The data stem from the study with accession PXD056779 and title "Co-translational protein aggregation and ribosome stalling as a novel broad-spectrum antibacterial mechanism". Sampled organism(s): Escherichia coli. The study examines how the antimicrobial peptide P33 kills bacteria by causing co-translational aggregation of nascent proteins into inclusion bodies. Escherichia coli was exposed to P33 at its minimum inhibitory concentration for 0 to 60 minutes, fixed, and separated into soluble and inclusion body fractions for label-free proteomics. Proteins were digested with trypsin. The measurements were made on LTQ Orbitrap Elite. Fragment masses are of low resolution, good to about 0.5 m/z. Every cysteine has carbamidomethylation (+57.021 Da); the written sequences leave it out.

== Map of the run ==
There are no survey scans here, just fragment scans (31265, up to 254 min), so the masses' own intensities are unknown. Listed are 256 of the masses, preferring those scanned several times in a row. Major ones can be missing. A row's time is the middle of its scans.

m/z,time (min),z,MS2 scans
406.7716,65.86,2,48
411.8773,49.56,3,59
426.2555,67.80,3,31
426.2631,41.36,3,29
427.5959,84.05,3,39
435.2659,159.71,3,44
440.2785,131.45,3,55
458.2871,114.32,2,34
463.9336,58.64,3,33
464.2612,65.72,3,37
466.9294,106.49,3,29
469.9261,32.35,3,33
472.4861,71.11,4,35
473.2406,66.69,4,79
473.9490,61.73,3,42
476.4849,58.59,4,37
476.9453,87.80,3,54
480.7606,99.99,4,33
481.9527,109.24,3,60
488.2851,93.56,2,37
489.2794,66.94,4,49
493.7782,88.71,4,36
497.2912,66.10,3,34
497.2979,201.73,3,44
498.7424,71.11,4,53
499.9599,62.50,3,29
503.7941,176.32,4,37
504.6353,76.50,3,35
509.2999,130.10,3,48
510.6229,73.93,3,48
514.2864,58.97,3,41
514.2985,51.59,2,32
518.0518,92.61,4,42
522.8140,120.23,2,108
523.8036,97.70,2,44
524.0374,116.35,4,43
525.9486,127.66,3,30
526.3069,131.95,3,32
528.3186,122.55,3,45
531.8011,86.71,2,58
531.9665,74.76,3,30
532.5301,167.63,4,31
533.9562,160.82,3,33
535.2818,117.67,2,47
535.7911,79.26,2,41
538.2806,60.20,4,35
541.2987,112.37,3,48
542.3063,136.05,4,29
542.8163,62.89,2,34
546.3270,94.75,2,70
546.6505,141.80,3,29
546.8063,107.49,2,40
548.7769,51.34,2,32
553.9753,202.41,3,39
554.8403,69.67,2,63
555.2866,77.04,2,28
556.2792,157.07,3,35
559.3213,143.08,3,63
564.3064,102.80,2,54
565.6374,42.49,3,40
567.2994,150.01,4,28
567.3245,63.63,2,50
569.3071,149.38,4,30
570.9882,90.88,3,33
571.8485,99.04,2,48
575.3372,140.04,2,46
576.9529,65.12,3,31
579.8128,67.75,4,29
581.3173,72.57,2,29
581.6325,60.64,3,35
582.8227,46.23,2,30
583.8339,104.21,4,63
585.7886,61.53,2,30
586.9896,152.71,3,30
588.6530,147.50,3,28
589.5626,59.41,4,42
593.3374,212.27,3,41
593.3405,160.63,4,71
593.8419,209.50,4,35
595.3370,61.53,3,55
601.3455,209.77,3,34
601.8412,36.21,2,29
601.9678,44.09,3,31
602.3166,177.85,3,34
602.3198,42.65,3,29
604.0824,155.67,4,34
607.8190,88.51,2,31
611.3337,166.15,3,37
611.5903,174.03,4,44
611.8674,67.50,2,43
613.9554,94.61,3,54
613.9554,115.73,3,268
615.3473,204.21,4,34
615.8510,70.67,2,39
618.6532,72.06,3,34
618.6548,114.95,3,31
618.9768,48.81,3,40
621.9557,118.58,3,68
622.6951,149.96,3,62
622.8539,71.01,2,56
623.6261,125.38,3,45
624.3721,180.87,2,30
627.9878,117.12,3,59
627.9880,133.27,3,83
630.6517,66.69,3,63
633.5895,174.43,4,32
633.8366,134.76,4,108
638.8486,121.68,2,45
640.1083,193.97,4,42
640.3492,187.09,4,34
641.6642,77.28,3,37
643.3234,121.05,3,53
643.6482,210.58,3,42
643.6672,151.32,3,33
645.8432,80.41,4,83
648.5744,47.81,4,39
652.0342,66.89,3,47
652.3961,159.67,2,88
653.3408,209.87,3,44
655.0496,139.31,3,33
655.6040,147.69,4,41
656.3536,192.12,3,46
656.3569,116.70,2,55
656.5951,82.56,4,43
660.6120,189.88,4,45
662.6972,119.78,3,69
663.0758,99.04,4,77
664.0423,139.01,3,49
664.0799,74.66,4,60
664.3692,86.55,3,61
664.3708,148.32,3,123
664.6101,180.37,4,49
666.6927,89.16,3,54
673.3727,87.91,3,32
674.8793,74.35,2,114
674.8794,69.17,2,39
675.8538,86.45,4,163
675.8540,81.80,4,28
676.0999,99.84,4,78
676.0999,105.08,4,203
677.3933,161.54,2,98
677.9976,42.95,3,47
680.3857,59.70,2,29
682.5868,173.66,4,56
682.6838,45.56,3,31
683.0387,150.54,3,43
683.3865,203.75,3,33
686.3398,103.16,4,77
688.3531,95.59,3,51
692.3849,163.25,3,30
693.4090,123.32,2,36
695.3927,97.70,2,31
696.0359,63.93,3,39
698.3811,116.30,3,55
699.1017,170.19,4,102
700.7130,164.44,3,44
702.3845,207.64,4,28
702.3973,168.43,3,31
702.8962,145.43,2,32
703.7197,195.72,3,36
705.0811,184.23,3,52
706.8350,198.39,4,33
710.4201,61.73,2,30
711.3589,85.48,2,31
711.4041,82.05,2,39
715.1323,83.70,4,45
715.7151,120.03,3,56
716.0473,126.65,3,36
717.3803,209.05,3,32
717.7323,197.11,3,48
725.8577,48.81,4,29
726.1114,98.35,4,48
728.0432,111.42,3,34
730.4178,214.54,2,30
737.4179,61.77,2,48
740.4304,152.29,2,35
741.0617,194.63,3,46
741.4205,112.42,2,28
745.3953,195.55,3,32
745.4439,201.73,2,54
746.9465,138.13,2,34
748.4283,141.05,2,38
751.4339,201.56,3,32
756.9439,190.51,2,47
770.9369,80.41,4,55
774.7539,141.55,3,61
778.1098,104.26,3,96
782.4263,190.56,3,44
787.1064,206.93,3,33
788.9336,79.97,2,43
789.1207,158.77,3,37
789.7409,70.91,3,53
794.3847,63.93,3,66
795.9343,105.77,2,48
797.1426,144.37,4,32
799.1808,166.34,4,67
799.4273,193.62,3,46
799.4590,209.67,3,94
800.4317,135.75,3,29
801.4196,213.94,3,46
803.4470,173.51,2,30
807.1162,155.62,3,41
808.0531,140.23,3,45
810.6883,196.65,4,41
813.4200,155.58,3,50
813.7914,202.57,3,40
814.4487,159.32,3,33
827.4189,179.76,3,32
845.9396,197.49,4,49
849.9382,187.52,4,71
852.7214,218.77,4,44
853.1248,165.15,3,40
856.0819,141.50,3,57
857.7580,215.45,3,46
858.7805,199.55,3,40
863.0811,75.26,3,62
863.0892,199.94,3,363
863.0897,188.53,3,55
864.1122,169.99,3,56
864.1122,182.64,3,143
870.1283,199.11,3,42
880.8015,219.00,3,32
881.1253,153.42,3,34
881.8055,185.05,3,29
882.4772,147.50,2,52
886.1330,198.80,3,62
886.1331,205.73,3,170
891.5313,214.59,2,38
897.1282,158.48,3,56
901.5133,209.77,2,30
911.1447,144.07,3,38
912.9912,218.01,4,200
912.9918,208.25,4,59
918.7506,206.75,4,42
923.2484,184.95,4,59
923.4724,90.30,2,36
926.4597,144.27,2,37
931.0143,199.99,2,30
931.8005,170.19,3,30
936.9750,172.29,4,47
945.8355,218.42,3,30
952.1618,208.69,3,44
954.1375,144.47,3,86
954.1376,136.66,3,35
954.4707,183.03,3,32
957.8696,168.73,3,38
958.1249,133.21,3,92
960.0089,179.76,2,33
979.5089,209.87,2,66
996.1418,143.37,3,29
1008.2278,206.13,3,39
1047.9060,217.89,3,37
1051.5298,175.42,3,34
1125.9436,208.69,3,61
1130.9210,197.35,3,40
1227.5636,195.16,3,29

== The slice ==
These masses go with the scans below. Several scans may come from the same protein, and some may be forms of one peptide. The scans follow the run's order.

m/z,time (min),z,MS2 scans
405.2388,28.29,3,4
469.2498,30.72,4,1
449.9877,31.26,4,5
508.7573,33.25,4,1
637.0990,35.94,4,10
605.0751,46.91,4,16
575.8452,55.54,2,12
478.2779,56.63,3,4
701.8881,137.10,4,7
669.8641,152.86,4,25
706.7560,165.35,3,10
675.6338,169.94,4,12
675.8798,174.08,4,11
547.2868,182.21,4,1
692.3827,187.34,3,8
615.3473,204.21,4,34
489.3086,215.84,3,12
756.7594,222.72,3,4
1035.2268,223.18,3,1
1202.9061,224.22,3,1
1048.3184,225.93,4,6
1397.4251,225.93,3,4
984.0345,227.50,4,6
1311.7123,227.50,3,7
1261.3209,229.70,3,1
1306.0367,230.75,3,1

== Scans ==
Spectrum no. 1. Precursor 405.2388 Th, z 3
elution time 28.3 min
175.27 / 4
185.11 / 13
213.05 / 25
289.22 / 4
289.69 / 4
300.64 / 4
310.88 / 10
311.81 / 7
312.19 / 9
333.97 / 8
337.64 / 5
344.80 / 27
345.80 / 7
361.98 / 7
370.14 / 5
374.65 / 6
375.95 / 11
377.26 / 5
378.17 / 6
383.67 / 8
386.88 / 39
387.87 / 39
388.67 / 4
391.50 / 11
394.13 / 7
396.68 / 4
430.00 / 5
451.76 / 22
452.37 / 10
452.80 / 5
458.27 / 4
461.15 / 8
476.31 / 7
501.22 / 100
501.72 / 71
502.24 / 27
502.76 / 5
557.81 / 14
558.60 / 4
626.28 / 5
Peptide call: VLVVDGGGSVRR (high, 99%)
From: Regulator of ribonuclease activity A (rraA, P0A8R2)
Matched peaks: y7^2 (344.80), y9^2 (451.76), y10^2 (501.22), y11^2 (557.81), b2 (213.05), b3 (312.19), b9-H2O^2 (383.67), a2 (185.11)

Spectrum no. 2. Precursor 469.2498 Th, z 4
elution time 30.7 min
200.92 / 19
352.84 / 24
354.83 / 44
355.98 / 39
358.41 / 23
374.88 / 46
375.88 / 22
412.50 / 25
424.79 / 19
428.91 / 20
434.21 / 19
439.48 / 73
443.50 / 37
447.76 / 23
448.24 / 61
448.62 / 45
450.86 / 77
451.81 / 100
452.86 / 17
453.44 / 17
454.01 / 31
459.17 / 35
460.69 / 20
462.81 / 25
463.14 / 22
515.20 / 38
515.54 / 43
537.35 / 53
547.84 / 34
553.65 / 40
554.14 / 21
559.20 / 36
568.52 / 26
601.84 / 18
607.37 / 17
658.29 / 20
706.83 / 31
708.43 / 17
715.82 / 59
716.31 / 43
Peptide call: SKDIDIELHTAGQYKR (fairly high, 90%)
From: Probable protease SohB (sohB, P0AG14)
Matched peaks: y7^2 (412.50), y9^2 (537.35), y10^2 (601.84), y11^2 (658.29), y11^3 (439.48), y12^2 (715.82), y13^3 (515.54), b5 (559.20), y3-H2O (448.24)

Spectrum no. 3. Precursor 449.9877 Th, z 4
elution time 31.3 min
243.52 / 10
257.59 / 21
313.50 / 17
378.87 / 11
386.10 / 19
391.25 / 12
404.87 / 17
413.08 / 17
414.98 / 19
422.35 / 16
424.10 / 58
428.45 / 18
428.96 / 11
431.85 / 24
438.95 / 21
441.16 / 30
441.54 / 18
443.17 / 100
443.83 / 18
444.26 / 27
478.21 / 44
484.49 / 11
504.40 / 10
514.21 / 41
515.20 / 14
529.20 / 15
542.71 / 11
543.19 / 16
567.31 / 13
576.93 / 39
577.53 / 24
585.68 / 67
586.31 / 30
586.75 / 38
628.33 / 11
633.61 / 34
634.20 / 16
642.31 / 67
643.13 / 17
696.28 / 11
Peptide call: ILSSEPRRSFSNEFK (medium, 75%)
From: Transposase (Z1159, Q8X4X5), if the peptide is right
Matched peaks: y9^2 (585.68), b9^2 (514.21)

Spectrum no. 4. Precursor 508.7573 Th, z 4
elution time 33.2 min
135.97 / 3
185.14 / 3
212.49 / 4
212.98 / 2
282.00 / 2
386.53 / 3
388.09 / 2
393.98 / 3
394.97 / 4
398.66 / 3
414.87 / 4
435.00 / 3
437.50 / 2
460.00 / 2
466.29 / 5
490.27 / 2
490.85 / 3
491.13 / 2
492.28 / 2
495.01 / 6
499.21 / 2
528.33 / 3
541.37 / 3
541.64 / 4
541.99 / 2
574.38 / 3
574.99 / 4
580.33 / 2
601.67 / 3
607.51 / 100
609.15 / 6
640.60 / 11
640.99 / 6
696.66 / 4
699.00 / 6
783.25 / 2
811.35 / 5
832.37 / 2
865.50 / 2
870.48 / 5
Peptide call: LVVVCTHADSHFEYAKR (fairly high, 90%)
From: Uncharacterized oxidoreductase YhhX (yhhX, P46853)
Matched peaks: y13^2 (811.35), y15^3 (607.51), y16^3 (640.60), b10^2 (541.99), b15^2 (865.50), a2 (185.14), Y immonium (135.97)

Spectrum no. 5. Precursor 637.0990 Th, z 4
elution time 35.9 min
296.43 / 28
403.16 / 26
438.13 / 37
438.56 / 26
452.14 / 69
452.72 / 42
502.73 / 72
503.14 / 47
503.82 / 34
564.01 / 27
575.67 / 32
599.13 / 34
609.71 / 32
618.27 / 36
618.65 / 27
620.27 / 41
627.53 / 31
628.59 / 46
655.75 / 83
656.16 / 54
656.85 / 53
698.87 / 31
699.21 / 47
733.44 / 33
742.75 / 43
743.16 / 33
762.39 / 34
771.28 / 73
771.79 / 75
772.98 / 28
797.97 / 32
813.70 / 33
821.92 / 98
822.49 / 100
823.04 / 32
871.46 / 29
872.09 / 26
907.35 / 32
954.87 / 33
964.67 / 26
Peptide call: SAKHPVIAVTGSSGAGTTTTSLAFRK (fairly high, 90%)
From: Probable phosphoribulokinase (prkB, P0AEX5)
Matched peaks: y7 (822.49), y13^2 (655.75), y15^2 (742.75), y16^2 (771.79), y17^2 (821.92), y18^2 (871.46), y19^2 (907.35), b6 (620.27), b7 (733.44), b8^2 (403.16), b13^2 (618.27)

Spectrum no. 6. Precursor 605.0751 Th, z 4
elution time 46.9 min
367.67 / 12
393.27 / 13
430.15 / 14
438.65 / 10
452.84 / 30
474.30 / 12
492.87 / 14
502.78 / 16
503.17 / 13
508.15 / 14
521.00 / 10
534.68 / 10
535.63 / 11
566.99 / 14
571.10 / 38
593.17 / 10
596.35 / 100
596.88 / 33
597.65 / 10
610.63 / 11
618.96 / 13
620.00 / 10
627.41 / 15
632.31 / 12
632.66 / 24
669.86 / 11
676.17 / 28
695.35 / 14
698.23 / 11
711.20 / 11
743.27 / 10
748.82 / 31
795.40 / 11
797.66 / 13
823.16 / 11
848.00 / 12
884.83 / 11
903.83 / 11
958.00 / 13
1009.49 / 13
Peptide call: SAKHPVIAVTGSSGAGTTTTSLAFR (fairly high, 90%)
From: Probable phosphoribulokinase (prkB, P0AEX5)
Matched peaks: y3 (393.27), y5 (593.17), y7 (795.40), b10^2 (502.78), b17^3 (508.15), b16^2 or y22^3 (711.20), b24^3 or y16-H2O^2 (748.82)

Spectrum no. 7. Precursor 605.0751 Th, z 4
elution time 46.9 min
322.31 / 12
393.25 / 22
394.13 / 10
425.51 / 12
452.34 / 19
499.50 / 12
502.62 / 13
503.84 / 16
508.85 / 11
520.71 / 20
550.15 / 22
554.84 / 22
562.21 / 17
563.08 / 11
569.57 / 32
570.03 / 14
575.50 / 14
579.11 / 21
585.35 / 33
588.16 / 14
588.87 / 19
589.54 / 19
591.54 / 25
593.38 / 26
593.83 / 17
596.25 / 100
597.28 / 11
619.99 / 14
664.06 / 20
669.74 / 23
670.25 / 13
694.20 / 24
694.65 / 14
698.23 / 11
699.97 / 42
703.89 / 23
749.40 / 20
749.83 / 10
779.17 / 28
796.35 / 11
Peptide call: SAKHPVIAVTGSSGAGTTTTSLAFR (fairly high, 90%)
From: Probable phosphoribulokinase (prkB, P0AEX5)
Matched peaks: y2 (322.31), y3 (393.25), y5 (593.38), b9^2 (452.34)

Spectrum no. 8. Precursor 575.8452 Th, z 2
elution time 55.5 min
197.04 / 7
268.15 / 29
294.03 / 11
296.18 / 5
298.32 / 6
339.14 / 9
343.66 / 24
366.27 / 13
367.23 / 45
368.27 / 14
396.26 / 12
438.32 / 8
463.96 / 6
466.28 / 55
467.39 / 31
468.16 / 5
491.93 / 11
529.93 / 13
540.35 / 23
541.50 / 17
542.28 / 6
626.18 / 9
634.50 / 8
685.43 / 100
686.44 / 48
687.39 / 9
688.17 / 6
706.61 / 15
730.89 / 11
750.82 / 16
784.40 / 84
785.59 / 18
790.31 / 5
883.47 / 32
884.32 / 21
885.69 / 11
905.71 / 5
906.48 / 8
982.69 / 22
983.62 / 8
Peptide call: APVVVPAGVDVK (high, 99%)
From: Large ribosomal subunit protein uL6 (rplF, P0AG57)
Matched peaks: y7 (685.43), y7^2 (343.66), y8 (784.40), y9 (883.47), y10 (982.69), y10^2 (491.93), y11^2 (540.35), b3 (268.15), b4 (367.23), b5 (466.28), b7 (634.50), a4 (339.14), a5 (438.32), b4 isotope (368.27), y7 isotope (686.44), y8 isotope (785.59), y9 isotope (884.32), y10 isotope (983.62)

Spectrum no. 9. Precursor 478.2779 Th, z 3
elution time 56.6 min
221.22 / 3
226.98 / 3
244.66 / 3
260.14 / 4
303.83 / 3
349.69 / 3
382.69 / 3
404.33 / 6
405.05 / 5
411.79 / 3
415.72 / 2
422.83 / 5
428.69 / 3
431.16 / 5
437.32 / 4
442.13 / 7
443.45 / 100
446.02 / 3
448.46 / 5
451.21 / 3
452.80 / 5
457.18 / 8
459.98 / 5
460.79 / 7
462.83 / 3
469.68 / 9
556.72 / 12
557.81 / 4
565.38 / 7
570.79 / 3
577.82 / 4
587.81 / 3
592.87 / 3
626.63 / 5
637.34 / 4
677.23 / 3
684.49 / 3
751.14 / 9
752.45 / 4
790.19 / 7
Peptide call: TNKVSLIVCSALK (fairly high, 85%)
From: Thermoresistant gluconokinase (gntK, P46859)
Matched peaks: y2 (260.14), y6 (677.23), y7 (790.19), y8-H2O^2 or b4 (443.45)

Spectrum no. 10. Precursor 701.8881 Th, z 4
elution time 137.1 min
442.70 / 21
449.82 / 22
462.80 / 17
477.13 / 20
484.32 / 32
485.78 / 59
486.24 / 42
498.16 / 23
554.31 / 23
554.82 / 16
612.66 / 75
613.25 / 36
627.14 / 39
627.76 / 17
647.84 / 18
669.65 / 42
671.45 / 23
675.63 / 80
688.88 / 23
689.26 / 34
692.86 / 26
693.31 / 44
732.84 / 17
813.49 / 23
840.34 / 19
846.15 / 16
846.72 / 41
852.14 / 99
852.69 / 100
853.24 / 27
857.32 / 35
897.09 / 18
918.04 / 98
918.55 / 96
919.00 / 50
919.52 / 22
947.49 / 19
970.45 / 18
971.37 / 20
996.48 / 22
Peptide call: LHTYRDAIPTQSVLTITSNVVYGKK (fairly high, 90%)
From: Formate acetyltransferase 1 (pflB, P09373)
Matched peaks: y6 (693.31), y10^2 (554.82), y17^2 (918.04), y17^3 (612.66), y23^3 (852.14), b5 (671.45), b7 (857.32), b8 (970.45), b8^2 (485.78), b13-H2O^2 (732.84)

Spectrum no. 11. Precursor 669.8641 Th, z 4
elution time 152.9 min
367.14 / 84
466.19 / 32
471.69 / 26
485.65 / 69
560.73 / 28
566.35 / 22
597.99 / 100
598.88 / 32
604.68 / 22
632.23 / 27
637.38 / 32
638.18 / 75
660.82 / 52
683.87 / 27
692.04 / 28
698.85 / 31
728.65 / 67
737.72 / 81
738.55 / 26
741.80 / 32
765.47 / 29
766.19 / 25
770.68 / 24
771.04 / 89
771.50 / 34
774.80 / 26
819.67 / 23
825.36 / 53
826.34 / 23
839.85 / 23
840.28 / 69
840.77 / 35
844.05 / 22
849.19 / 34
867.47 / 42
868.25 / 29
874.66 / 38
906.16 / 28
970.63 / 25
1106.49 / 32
Peptide call: LHTYRDAIPTQSVLTITSNVVYGK (fairly high, 90%)
From: Formate acetyltransferase 1 (pflB, P09373)
Matched peaks: y3 (367.14), y4 (466.19), y7 (766.19), y8 (867.47), b8 (970.63), b8^2 (485.65), b13^2 (741.80), b15^2 (849.19), b15^3 (566.35), b20^2 (1106.49), b20^3 (737.72), b21^3 (771.04), b22^3 (825.36), b15-H2O^2 (839.85)

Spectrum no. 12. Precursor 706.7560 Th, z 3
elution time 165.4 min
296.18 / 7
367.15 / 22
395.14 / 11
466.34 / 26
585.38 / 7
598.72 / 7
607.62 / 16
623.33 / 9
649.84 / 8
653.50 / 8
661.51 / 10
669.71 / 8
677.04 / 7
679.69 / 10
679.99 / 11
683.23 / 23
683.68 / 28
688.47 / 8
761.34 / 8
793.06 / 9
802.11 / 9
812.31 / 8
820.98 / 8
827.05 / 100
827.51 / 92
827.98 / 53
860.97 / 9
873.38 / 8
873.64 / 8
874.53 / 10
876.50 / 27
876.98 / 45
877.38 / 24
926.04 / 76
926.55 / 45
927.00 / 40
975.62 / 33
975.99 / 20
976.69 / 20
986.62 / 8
Against scan 8, this peptide measures about 967.57 Da heavier. Shared peaks include scan 8's b4 and b5. Moved by the same mass, divided by the ion's charge: that scan's y7^2 to 827.05 (y16^2 here), y10^2 to 975.62 (y19^2 here).
Peptide call: APVVVPAGVDVKIN(+0.98)GQVITIK (medium, 80%); or APVVVPAGVDVKINGQ(+0.98)VITIK (very low, 5%)
Too few site-determining ions to place the modification firmly.
From: Large ribosomal subunit protein uL6 (rplF, P0AG57)
Matched peaks for the first candidate: y8 (873.38), y11^2 (607.62), y16^2 (827.05), y17^2 (876.98), y18^2 (926.04), y19^2 (975.62), y20^3 (683.23), b4 (367.15), b5 (466.34), b13^2 (623.33)

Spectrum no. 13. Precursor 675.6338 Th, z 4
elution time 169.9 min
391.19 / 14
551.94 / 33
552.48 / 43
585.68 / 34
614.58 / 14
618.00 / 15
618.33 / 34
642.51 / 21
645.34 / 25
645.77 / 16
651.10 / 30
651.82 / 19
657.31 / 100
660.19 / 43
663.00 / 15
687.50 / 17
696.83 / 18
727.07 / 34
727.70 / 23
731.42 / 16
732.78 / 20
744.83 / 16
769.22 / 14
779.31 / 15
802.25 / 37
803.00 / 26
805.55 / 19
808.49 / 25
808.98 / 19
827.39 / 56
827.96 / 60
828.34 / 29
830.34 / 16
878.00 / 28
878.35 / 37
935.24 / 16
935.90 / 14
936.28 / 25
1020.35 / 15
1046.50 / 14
Peptide call: YINIGVAVDTPNGLVVPVFKDVNKK (fairly high, 90%)
From: Dihydrolipoyllysine-residue acetyltransferase component of pyruvate dehydrogenase complex (aceF, P06959)
Matched peaks: y14^2 (779.31), y15^2 (827.96), y16^2 (878.00), y16^3 (585.68), y17^2 (935.90), y18^3 (657.31), b3 (391.19), b6 (660.19), b8 (830.34), b10 (1046.50), y6 or b7 (731.42)

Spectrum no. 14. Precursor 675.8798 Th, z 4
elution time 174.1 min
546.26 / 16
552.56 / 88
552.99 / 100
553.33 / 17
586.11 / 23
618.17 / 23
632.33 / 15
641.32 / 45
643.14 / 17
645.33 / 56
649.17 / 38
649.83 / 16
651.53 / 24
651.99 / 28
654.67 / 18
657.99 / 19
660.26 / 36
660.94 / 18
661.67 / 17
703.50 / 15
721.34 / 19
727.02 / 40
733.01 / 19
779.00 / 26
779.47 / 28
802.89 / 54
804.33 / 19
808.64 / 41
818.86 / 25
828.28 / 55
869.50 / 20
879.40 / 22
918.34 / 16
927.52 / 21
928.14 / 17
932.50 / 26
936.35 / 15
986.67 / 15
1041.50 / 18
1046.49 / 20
Peptide call: YINIGVAVDTPN(+0.98)GLVVPVFKDVNKK (very low, 35%); or YINIGVAVDTPNGLVVPVFKDVN(+0.98)KK (very low, 25%)
Too few site-determining ions to place the modification firmly.
From: Dihydrolipoyllysine-residue acetyltransferase component of pyruvate dehydrogenase complex (aceF, P06959), if the peptide is right
Matched peaks for the first candidate: y14^2 (779.47), y15^2 (828.28), y15^3 (552.56), y17^2 (936.35), b6 (660.26), b10 (1046.49)

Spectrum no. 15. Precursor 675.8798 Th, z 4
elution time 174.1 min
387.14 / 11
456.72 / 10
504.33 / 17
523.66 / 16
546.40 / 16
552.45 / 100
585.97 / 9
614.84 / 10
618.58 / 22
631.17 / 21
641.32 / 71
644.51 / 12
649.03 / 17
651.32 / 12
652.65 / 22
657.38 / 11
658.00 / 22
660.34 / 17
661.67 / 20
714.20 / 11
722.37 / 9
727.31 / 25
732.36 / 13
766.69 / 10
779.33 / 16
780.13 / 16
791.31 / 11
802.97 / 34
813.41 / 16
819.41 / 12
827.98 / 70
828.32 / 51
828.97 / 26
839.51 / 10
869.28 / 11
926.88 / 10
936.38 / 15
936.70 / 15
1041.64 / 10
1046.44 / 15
Against scan 13, the neutral mass is about 0.98 Da heavier. Recurring here: scan 13's b6, b10, y14^2, y15^2 and y17^2.
Peptide call: YINIGVAVDTPNGLVVPVFKDVN(+0.98)KK (medium, 75%); or YINIGVAVDTPN(+0.98)GLVVPVFKDVNKK (very low, 5%)
Too few site-determining ions to place the modification firmly.
From: Dihydrolipoyllysine-residue acetyltransferase component of pyruvate dehydrogenase complex (aceF, P06959), if the peptide is right
Matched peaks for the first candidate: y6 (732.36), y13^2 (722.37), y14^2 (779.33), y15^2 (827.98), y15^3 (552.45), y17^2 (936.38), b4 (504.33), b6 (660.34), b10 (1046.44), b13^2 (658.00), y23-H2O^3 (802.97), b13-H2O^2 (649.03), b16^2 or b8-NH3 (813.41)

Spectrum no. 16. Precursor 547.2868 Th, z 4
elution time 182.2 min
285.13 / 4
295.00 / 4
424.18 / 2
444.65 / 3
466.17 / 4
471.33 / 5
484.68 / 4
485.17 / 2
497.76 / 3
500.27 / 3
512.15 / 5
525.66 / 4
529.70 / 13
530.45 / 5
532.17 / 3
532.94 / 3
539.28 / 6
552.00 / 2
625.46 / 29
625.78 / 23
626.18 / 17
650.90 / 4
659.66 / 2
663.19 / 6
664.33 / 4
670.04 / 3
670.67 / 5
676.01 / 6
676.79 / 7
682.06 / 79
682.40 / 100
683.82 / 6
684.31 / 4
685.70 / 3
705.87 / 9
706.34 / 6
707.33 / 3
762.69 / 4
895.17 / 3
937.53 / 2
Peptide call: AAGLSQYEHLIDDAIAWGKK (fairly high, 90%)
From: Transaldolase A (talA, P0A869)
Matched peaks: y16^2 (937.53), y16^3 (625.46), y18^3 (682.40), y19^3 (705.87)

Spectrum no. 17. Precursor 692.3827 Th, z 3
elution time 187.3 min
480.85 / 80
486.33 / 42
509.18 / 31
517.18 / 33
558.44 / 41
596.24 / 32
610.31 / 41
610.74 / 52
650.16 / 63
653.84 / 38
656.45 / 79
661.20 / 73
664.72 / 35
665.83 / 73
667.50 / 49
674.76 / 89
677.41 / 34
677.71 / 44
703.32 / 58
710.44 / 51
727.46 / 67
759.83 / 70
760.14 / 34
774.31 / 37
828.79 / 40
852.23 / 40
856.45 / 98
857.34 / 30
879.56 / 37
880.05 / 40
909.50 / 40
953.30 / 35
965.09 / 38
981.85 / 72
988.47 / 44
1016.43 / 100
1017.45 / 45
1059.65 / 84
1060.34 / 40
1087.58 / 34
Peptide call: LGFTGRGEGIACEAVALLIK (high, 99%)
From: 2-C-methyl-D-erythritol 2,4-cyclodiphosphate synthase (ispF, P62618)
Matched peaks: y4 (486.33), y6 (656.45), y7 (727.46), y8 (856.45), y9 (1016.43), y10 (1087.58), y16^2 (828.79), y17^2 (879.56), y18^2 (953.30), b10 (988.47), b12^2 (610.74), b13^2 (674.76), b14^2 (710.44), b15^2 (759.83), b17^2 (852.23), b19^2 (965.09), y8 isotope (857.34), y9 isotope (1017.45)

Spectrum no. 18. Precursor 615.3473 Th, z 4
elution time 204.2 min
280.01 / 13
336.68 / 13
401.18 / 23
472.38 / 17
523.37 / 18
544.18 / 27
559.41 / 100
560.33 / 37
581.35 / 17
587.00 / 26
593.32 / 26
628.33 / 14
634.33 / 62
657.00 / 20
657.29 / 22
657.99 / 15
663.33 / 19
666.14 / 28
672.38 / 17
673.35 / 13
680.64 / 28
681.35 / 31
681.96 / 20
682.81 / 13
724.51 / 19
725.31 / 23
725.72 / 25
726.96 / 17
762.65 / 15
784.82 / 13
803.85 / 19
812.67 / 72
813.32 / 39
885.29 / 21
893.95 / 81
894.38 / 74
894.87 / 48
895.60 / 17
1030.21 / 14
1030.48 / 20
Peptide call: RLSPIAEQLDKISDGYISALLR (fairly high, 90%)
From: Cytosol aminopeptidase (pepA, P68768)
Matched peaks: y3 (401.18), y4 (472.38), y5 (559.41), y6 (672.38), y6^2 (336.68), b15^2 (812.67), b16^2 (893.95), b17^3 (634.33), b20^3 or y20-H2O^3 (724.51), y5 isotope (560.33)

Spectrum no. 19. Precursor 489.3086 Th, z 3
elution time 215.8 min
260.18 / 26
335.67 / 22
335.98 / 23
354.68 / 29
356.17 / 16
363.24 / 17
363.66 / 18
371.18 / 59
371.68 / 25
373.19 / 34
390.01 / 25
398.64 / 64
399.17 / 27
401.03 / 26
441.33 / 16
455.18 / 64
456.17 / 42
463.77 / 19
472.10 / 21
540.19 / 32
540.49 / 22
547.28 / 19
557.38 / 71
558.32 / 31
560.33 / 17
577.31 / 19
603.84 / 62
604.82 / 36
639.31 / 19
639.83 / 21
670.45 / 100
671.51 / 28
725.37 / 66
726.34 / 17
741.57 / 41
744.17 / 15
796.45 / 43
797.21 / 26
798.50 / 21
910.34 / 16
Peptide call: LGAAGGIGQALALLLK (fairly high, 90%)
From: Malate dehydrogenase (mdh, P61891)
Matched peaks: y2 (260.18), y3 (373.19), y5 (557.38), y6 (670.45), y6^2 (335.98), y7 (741.57), y9^2 (463.77), y12^2 (577.31), b7 (540.19), b9 (725.37), b9^2 (363.66), b10 (796.45), b10^2 (398.64), b11^2 (455.18), b13^2 (547.28), b14^2 (603.84), y5 isotope (558.32), y6 isotope (671.51), b9 isotope (726.34)

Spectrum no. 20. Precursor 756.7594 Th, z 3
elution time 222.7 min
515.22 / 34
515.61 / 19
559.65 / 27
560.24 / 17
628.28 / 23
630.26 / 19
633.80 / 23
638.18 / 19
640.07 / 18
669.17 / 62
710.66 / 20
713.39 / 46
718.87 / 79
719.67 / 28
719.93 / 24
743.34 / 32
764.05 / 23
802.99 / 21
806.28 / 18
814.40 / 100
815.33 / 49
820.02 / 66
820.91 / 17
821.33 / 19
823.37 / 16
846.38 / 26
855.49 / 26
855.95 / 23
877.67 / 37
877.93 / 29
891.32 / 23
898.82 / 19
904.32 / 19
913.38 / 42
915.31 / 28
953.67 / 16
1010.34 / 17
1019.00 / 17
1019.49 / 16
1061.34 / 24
Peptide call: ACIGIITNPVNTTVAIAAEVLK (fairly high, 90%)
From: Malate dehydrogenase (mdh, P61891)
Matched peaks: y6 (630.26), y7 (743.34), y8 (814.40), y9 (913.38), y14^2 (713.39), y17^2 (877.67), y20^2 (1019.00), b5 (515.22), b6 (628.28), b16^2 (820.02), b17^2 (855.49), b14-H2O^2 (718.87), b17-H2O^2 (846.38), y8 isotope (815.33)

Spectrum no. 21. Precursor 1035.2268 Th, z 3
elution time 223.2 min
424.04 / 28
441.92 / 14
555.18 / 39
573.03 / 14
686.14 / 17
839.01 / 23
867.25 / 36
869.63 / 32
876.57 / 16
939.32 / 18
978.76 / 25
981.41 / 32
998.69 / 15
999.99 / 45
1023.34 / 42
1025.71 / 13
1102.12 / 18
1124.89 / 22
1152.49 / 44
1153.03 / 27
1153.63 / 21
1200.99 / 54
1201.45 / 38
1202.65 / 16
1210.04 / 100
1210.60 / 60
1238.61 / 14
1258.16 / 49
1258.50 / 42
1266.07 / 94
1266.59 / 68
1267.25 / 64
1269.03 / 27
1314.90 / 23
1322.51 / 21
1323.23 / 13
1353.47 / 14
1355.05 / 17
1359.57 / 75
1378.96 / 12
Peptide call: (-17.03)-QCSTLLNTIELATLGATLAAGGVNPLTHKR (low, 60%)
From: Glutaminase 1 (glsA1, P77454), if the peptide is right
Matched peaks: y20^2 (981.41), y22^2 (1102.12), y23^2 (1152.49), y24^2 (1210.04), y25^2 (1266.07), y26^2 (1322.51), b6 (686.14), b5-H2O (555.18), b11-H2O (1238.61)

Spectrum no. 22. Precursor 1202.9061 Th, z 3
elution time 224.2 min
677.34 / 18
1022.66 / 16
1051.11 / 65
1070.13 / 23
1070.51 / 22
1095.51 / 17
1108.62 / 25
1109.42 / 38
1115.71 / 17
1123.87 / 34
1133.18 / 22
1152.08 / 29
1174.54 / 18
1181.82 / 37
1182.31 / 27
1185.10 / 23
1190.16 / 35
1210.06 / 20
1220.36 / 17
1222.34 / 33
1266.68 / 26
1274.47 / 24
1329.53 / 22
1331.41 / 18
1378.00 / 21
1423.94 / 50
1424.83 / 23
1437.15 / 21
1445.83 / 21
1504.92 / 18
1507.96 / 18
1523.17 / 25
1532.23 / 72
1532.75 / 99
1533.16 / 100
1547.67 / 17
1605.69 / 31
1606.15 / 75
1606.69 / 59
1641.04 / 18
Peptide call: LVALFGCGDQEDYAEYFCDALGTIRDIIEPR (low, 60%)
From: Flavodoxin 1 (fldA, P61951), if the peptide is right
Matched peaks: y12^2 (677.34), y24^2 (1423.94), y26^2 (1532.23), y27^2 (1606.15), y28^3 (1108.62), b27^2 (1547.67), y26-H2O^2 (1523.17), b18^2 or y18^2 (1070.13)

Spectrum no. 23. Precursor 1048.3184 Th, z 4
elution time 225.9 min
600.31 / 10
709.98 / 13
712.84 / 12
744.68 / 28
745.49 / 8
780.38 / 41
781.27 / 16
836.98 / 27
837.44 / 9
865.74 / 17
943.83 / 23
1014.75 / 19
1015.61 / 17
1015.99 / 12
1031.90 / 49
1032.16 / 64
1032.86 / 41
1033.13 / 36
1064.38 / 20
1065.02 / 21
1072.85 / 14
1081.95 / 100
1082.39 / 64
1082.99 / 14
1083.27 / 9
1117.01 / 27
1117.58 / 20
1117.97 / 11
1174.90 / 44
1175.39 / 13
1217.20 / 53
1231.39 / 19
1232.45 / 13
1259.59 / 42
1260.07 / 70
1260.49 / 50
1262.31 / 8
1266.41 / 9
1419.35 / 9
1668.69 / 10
Peptide call: QVYLNVGNFLLGVAALGLDAVPIEGFDAAILDAEFGLKEK (low, 60%)
From: Oxygen-insensitive NAD(P)H nitroreductase (nfsB, P38489), if the peptide is right
Matched peaks: y19^2 (1032.16), y20^2 (1081.95), y21^2 (1117.01), y22^2 (1174.90), y23^2 (1231.39), y24^2 (1260.07), b16^2 (836.98), b17^2 (865.74), b21^2 (1065.02), b5-H2O (600.31)

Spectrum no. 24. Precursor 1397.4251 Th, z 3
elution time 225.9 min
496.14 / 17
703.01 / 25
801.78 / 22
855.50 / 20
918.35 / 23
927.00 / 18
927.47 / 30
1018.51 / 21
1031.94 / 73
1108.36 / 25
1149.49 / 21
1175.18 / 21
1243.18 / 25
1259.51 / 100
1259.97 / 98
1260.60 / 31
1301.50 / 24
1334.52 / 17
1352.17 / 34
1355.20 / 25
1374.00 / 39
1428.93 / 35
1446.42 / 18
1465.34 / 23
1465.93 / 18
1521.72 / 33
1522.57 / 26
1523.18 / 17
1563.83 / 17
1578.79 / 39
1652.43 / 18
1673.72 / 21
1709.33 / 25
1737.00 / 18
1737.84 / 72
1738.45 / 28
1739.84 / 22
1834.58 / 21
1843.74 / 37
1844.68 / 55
Peptide call: QVYLNVGNFLLGVAALGLDAVPIEGFDAAILDAEFGLKEK (fairly high, 90%)
From: Oxygen-insensitive NAD(P)H nitroreductase (nfsB, P38489)
Matched peaks: y10 (1149.49), y13^2 (703.01), y17^2 (927.47), y19^2 (1031.94), y24^2 (1259.51), y26^2 (1352.17), y31^2 (1578.79), y33^2 (1709.33), y34^2 (1737.84), y36^2 (1843.74), y21-H2O^2 (1108.36), b9-NH3 or y9-H2O (1018.51), y30^2 or b30^2 (1521.72)

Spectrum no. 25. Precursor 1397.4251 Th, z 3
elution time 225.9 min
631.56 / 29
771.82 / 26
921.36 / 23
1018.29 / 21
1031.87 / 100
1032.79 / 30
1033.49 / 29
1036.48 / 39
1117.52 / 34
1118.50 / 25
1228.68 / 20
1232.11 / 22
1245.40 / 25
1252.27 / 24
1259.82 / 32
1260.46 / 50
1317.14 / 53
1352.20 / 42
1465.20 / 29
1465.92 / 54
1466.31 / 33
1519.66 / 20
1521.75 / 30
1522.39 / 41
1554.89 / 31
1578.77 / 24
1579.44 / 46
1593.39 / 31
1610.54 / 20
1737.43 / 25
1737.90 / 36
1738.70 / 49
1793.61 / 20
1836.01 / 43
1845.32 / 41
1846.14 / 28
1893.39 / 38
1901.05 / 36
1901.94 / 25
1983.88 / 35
The same precursor as scan 24 and at about the same time. Shared peaks include that scan's y24^2, y26^2, y31^2 and y34^2.
Peptide call: QVYLNVGNFLLGVAALGLDAVPIEGFDAAILDAEFGLKEK (fairly high, 90%)
From: Oxygen-insensitive NAD(P)H nitroreductase (nfsB, P38489)
Matched peaks: y8 (921.36), y9 (1036.48), y14 (1519.66), y21^2 (1117.52), y24^2 (1259.82), y26^2 (1352.20), y31^2 (1578.77), y34^2 (1737.90), y29^2 or b29^2 (1465.20), y30^2 or b30^2 (1521.75)

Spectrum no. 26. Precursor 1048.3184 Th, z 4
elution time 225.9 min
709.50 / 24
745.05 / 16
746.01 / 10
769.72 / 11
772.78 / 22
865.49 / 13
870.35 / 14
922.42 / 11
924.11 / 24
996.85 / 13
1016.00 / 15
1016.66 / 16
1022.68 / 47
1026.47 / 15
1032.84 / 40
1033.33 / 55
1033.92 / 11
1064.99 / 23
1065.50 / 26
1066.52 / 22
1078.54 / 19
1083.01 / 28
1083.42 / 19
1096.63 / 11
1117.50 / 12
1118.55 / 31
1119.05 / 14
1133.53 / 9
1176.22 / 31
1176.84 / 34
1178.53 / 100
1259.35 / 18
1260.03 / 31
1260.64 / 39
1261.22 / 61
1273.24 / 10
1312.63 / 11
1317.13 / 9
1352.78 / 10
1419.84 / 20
Peptide call: QVYLNVGNFLLGVAALGLDAVPIEGFDAAILDAEFGLKEK (low, 60%)
From: Oxygen-insensitive NAD(P)H nitroreductase (nfsB, P38489), if the peptide is right
Matched peaks: y21^2 (1117.50), y24^2 (1260.03), b21^2 (1064.99), b8-H2O (870.35)

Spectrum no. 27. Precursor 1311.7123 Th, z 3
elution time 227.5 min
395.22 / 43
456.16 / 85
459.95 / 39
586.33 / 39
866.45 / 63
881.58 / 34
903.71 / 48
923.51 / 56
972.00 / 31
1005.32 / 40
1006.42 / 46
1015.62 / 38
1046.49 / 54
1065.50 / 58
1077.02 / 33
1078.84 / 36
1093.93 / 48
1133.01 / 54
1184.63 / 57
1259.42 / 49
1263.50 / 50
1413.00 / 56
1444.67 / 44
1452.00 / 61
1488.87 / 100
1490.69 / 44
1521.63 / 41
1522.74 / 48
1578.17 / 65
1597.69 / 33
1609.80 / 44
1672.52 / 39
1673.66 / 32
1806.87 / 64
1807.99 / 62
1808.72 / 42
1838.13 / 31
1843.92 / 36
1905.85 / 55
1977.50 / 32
Peptide call: QVYLNVGNFLLGVAALGLDAVPIEGFDAAILDAEFGLK (low, 60%)
From: Oxygen-insensitive NAD(P)H nitroreductase (nfsB, P38489), if the peptide is right
Matched peaks: y9 (1005.32), y17^2 (903.71), y20^2 (1046.49), b14 (1488.87), b30^2 (1521.63), b31^2 (1578.17), b35^2 (1808.72)

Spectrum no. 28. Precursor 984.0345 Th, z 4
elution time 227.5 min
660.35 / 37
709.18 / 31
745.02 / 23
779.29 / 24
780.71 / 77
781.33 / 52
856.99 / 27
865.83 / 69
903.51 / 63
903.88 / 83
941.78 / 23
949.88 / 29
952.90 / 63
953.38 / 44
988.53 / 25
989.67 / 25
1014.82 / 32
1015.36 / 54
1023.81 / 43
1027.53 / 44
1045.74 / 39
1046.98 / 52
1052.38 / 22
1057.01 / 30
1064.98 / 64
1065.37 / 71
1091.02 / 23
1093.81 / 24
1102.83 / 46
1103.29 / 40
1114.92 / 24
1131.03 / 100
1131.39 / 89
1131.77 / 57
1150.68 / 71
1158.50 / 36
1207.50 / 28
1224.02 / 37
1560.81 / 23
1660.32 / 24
Peptide call: QVYLNVGNFLLGVAALGLDAVPIEGFDAAILDAEFGLK (low, 60%)
From: Oxygen-insensitive NAD(P)H nitroreductase (nfsB, P38489), if the peptide is right
Matched peaks: y7 (779.29), y17^2 (903.51), y21^2 (1102.83), y22^2 (1131.03), b14^2 (745.02), b20^2 (1015.36), b21^2 (1064.98), y21-H2O^2 (1093.81), y19^2 or y9-NH3 (988.53)

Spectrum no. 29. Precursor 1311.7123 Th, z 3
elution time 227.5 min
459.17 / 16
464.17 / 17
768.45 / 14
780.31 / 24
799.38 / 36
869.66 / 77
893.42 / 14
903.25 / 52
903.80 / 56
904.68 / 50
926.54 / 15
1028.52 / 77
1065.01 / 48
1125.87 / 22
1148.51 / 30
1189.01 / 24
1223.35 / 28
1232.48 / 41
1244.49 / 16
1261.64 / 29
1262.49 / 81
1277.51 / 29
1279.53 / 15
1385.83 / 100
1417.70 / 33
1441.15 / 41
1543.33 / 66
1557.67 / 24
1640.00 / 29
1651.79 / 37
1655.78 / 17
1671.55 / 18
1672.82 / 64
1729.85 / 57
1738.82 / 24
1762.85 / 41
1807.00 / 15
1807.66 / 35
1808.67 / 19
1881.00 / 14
Peptide call: QVYLNVGNFLLGVAALGLDAVPIEGFDAAILDAEFGLK (low, 60%)
From: Oxygen-insensitive NAD(P)H nitroreductase (nfsB, P38489), if the peptide is right
Matched peaks: y4 (464.17), y12 (1262.49), y24^2 (1223.35), b10 (1148.51), b11 (1261.64), b13 (1417.70), b15^2 (780.31), b16 (1672.82), b17 (1729.85), b21^2 (1065.01), b16-NH3 (1655.78), b11-NH3 or y12-H2O (1244.49)

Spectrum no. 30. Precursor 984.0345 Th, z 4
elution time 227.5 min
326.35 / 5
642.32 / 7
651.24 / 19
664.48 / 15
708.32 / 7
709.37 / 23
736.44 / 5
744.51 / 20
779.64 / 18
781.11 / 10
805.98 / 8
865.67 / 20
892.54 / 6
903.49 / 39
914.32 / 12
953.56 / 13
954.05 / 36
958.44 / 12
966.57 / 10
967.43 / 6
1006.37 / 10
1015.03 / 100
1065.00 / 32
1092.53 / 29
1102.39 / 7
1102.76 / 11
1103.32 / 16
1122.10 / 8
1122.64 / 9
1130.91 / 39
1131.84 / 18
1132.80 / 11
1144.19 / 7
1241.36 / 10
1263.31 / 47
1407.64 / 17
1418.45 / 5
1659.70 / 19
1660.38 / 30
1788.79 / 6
Compared with scan 24, this peptide measures about 257.14 Da lighter. Shifted by that mass, divided by the ion's charge: scan 24's y10 to 892.54 (y8 here), y19^2 to 903.49 (y17^2 here), y24^2 to 1130.91 (y22^2 here).
Peptide call: QVYLNVGNFLLGVAALGLDAVPIEGFDAAILDAEFGLK (low, 60%)
From: Oxygen-insensitive NAD(P)H nitroreductase (nfsB, P38489), if the peptide is right
Matched peaks: y6 (664.48), y7 (779.64), y8 (892.54), y17^2 (903.49), y21^2 (1102.76), y22^2 (1130.91), b13^2 (709.37), b17^2 (865.67), b20^2 (1015.03), b21^2 (1065.00), y17-NH3 (1788.79), y22-H2O^2 (1122.10), b20-H2O^2 (1006.37)

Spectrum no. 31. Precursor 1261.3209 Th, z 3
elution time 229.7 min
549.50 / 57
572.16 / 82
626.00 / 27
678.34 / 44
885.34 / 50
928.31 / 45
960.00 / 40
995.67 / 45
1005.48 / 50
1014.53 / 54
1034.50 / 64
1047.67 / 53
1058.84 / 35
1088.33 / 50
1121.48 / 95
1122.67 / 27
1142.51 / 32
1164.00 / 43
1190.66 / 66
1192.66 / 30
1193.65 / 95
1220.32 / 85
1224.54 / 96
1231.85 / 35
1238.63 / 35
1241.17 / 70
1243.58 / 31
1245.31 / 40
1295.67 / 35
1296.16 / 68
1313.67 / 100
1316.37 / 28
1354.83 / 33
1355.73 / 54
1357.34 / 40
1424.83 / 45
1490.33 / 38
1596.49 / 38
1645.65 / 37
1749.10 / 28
Peptide call: LGCTALLGVADAISTMELDIAVYLVASVQEEFNIR (fairly high, 90%)
From: Putative aminopeptidase SgcX (sgcX, P39366)
Matched peaks: y4 (549.50), y5 (678.34), y8 (1034.50), y9 (1121.48), y10 (1192.66), b9 (885.34), b12 (1142.51), b21^2 (1058.84), b25^2 (1296.16), y9 isotope (1122.67)

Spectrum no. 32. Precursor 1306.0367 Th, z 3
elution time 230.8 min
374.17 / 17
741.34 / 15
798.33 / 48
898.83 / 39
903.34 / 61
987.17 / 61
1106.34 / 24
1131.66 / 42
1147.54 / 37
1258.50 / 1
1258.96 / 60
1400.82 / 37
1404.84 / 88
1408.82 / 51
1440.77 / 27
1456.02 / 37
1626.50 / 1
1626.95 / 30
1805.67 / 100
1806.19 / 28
Peptide call: (-17.03)-QVYLNVGNFLLGVAALGLDAVPIEGFDAAILDAEFGLK (low, 60%)
From: Oxygen-insensitive NAD(P)H nitroreductase (nfsB, P38489), if the peptide is right
Matched peaks: y11 (1147.54), y15^2 (798.33), y17 (1805.67), y25^2 (1258.96), b3 (374.17), b10 (1131.66), b13 (1400.82), b29^2 (1456.02), b32^2 (1626.95), y29-H2O^2 (1440.77)

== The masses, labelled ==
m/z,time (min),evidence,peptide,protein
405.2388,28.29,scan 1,VLVVDGGGSVRR,rraA
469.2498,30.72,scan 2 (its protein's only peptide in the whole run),SKDIDIELHTAGQYKR,sohB (rests on one peptide)
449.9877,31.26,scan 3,ILSSEPRRSFSNEFK (uncertain),"Transposase (Q8X4X5), if the peptide is right"
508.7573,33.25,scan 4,LVVVCTHADSHFEYAKR,yhhX
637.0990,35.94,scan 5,SAKHPVIAVTGSSGAGTTTTSLAFRK,prkB
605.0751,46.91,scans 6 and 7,SAKHPVIAVTGSSGAGTTTTSLAFR,prkB
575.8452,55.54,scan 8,APVVVPAGVDVK,rplF
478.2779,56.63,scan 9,TNKVSLIVCSALK,gntK
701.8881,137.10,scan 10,LHTYRDAIPTQSVLTITSNVVYGKK,pflB
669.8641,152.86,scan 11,LHTYRDAIPTQSVLTITSNVVYGK,pflB
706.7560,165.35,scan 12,APVVVPAGVDVKIN(+0.98)GQVITIK (site uncertain),rplF
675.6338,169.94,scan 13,YINIGVAVDTPNGLVVPVFKDVNKK,aceF
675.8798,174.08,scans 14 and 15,YINIGVAVDTPNGLVVPVFKDVN(+0.98)KK (uncertain),"aceF, if the peptide is right"
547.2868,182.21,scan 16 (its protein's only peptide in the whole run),AAGLSQYEHLIDDAIAWGKK,talA (rests on one peptide)
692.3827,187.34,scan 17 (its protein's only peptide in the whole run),LGFTGRGEGIACEAVALLIK,ispF (rests on one peptide)
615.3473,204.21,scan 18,RLSPIAEQLDKISDGYISALLR,pepA
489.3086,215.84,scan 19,LGAAGGIGQALALLLK,mdh
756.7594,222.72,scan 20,ACIGIITNPVNTTVAIAAEVLK,mdh
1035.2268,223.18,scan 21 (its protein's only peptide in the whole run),(-17.03)-QCSTLLNTIELATLGATLAAGGVNPLTHKR (uncertain),"glsA1, if the peptide is right (rests on one peptide)"
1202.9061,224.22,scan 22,LVALFGCGDQEDYAEYFCDALGTIRDIIEPR (uncertain),"fldA, if the peptide is right"
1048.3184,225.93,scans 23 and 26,QVYLNVGNFLLGVAALGLDAVPIEGFDAAILDAEFGLKEK (uncertain),"nfsB, if the peptide is right"
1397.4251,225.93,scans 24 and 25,QVYLNVGNFLLGVAALGLDAVPIEGFDAAILDAEFGLKEK,nfsB
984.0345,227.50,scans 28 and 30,QVYLNVGNFLLGVAALGLDAVPIEGFDAAILDAEFGLK (uncertain),"nfsB, if the peptide is right"
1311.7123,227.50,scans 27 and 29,QVYLNVGNFLLGVAALGLDAVPIEGFDAAILDAEFGLK (uncertain),"nfsB, if the peptide is right"
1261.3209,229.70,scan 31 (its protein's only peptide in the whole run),LGCTALLGVADAISTMELDIAVYLVASVQEEFNIR,sgcX (rests on one peptide)
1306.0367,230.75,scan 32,(-17.03)-QVYLNVGNFLLGVAALGLDAVPIEGFDAAILDAEFGLK (uncertain),"nfsB, if the peptide is right"

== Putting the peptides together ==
- Scans 5, 6 and 7: 2 peptides of Probable phosphoribulokinase (prkB, P0AEX5). These scans cover residues 2-27 of its 289 residues.
- Scans 8 and 12: 2 peptides of Large ribosomal subunit protein uL6 (rplF, P0AG57). These scans cover residues 7-27 of its 177 residues.
- Scans 10 and 11: 2 peptides of Formate acetyltransferase 1 (pflB, P09373). These scans cover residues 592-616 of its 760 residues.
- Scans 19 and 20: 2 peptides of Malate dehydrogenase (mdh, P61891). These scans cover residues 6-21 and 112-133 of its 312 residues.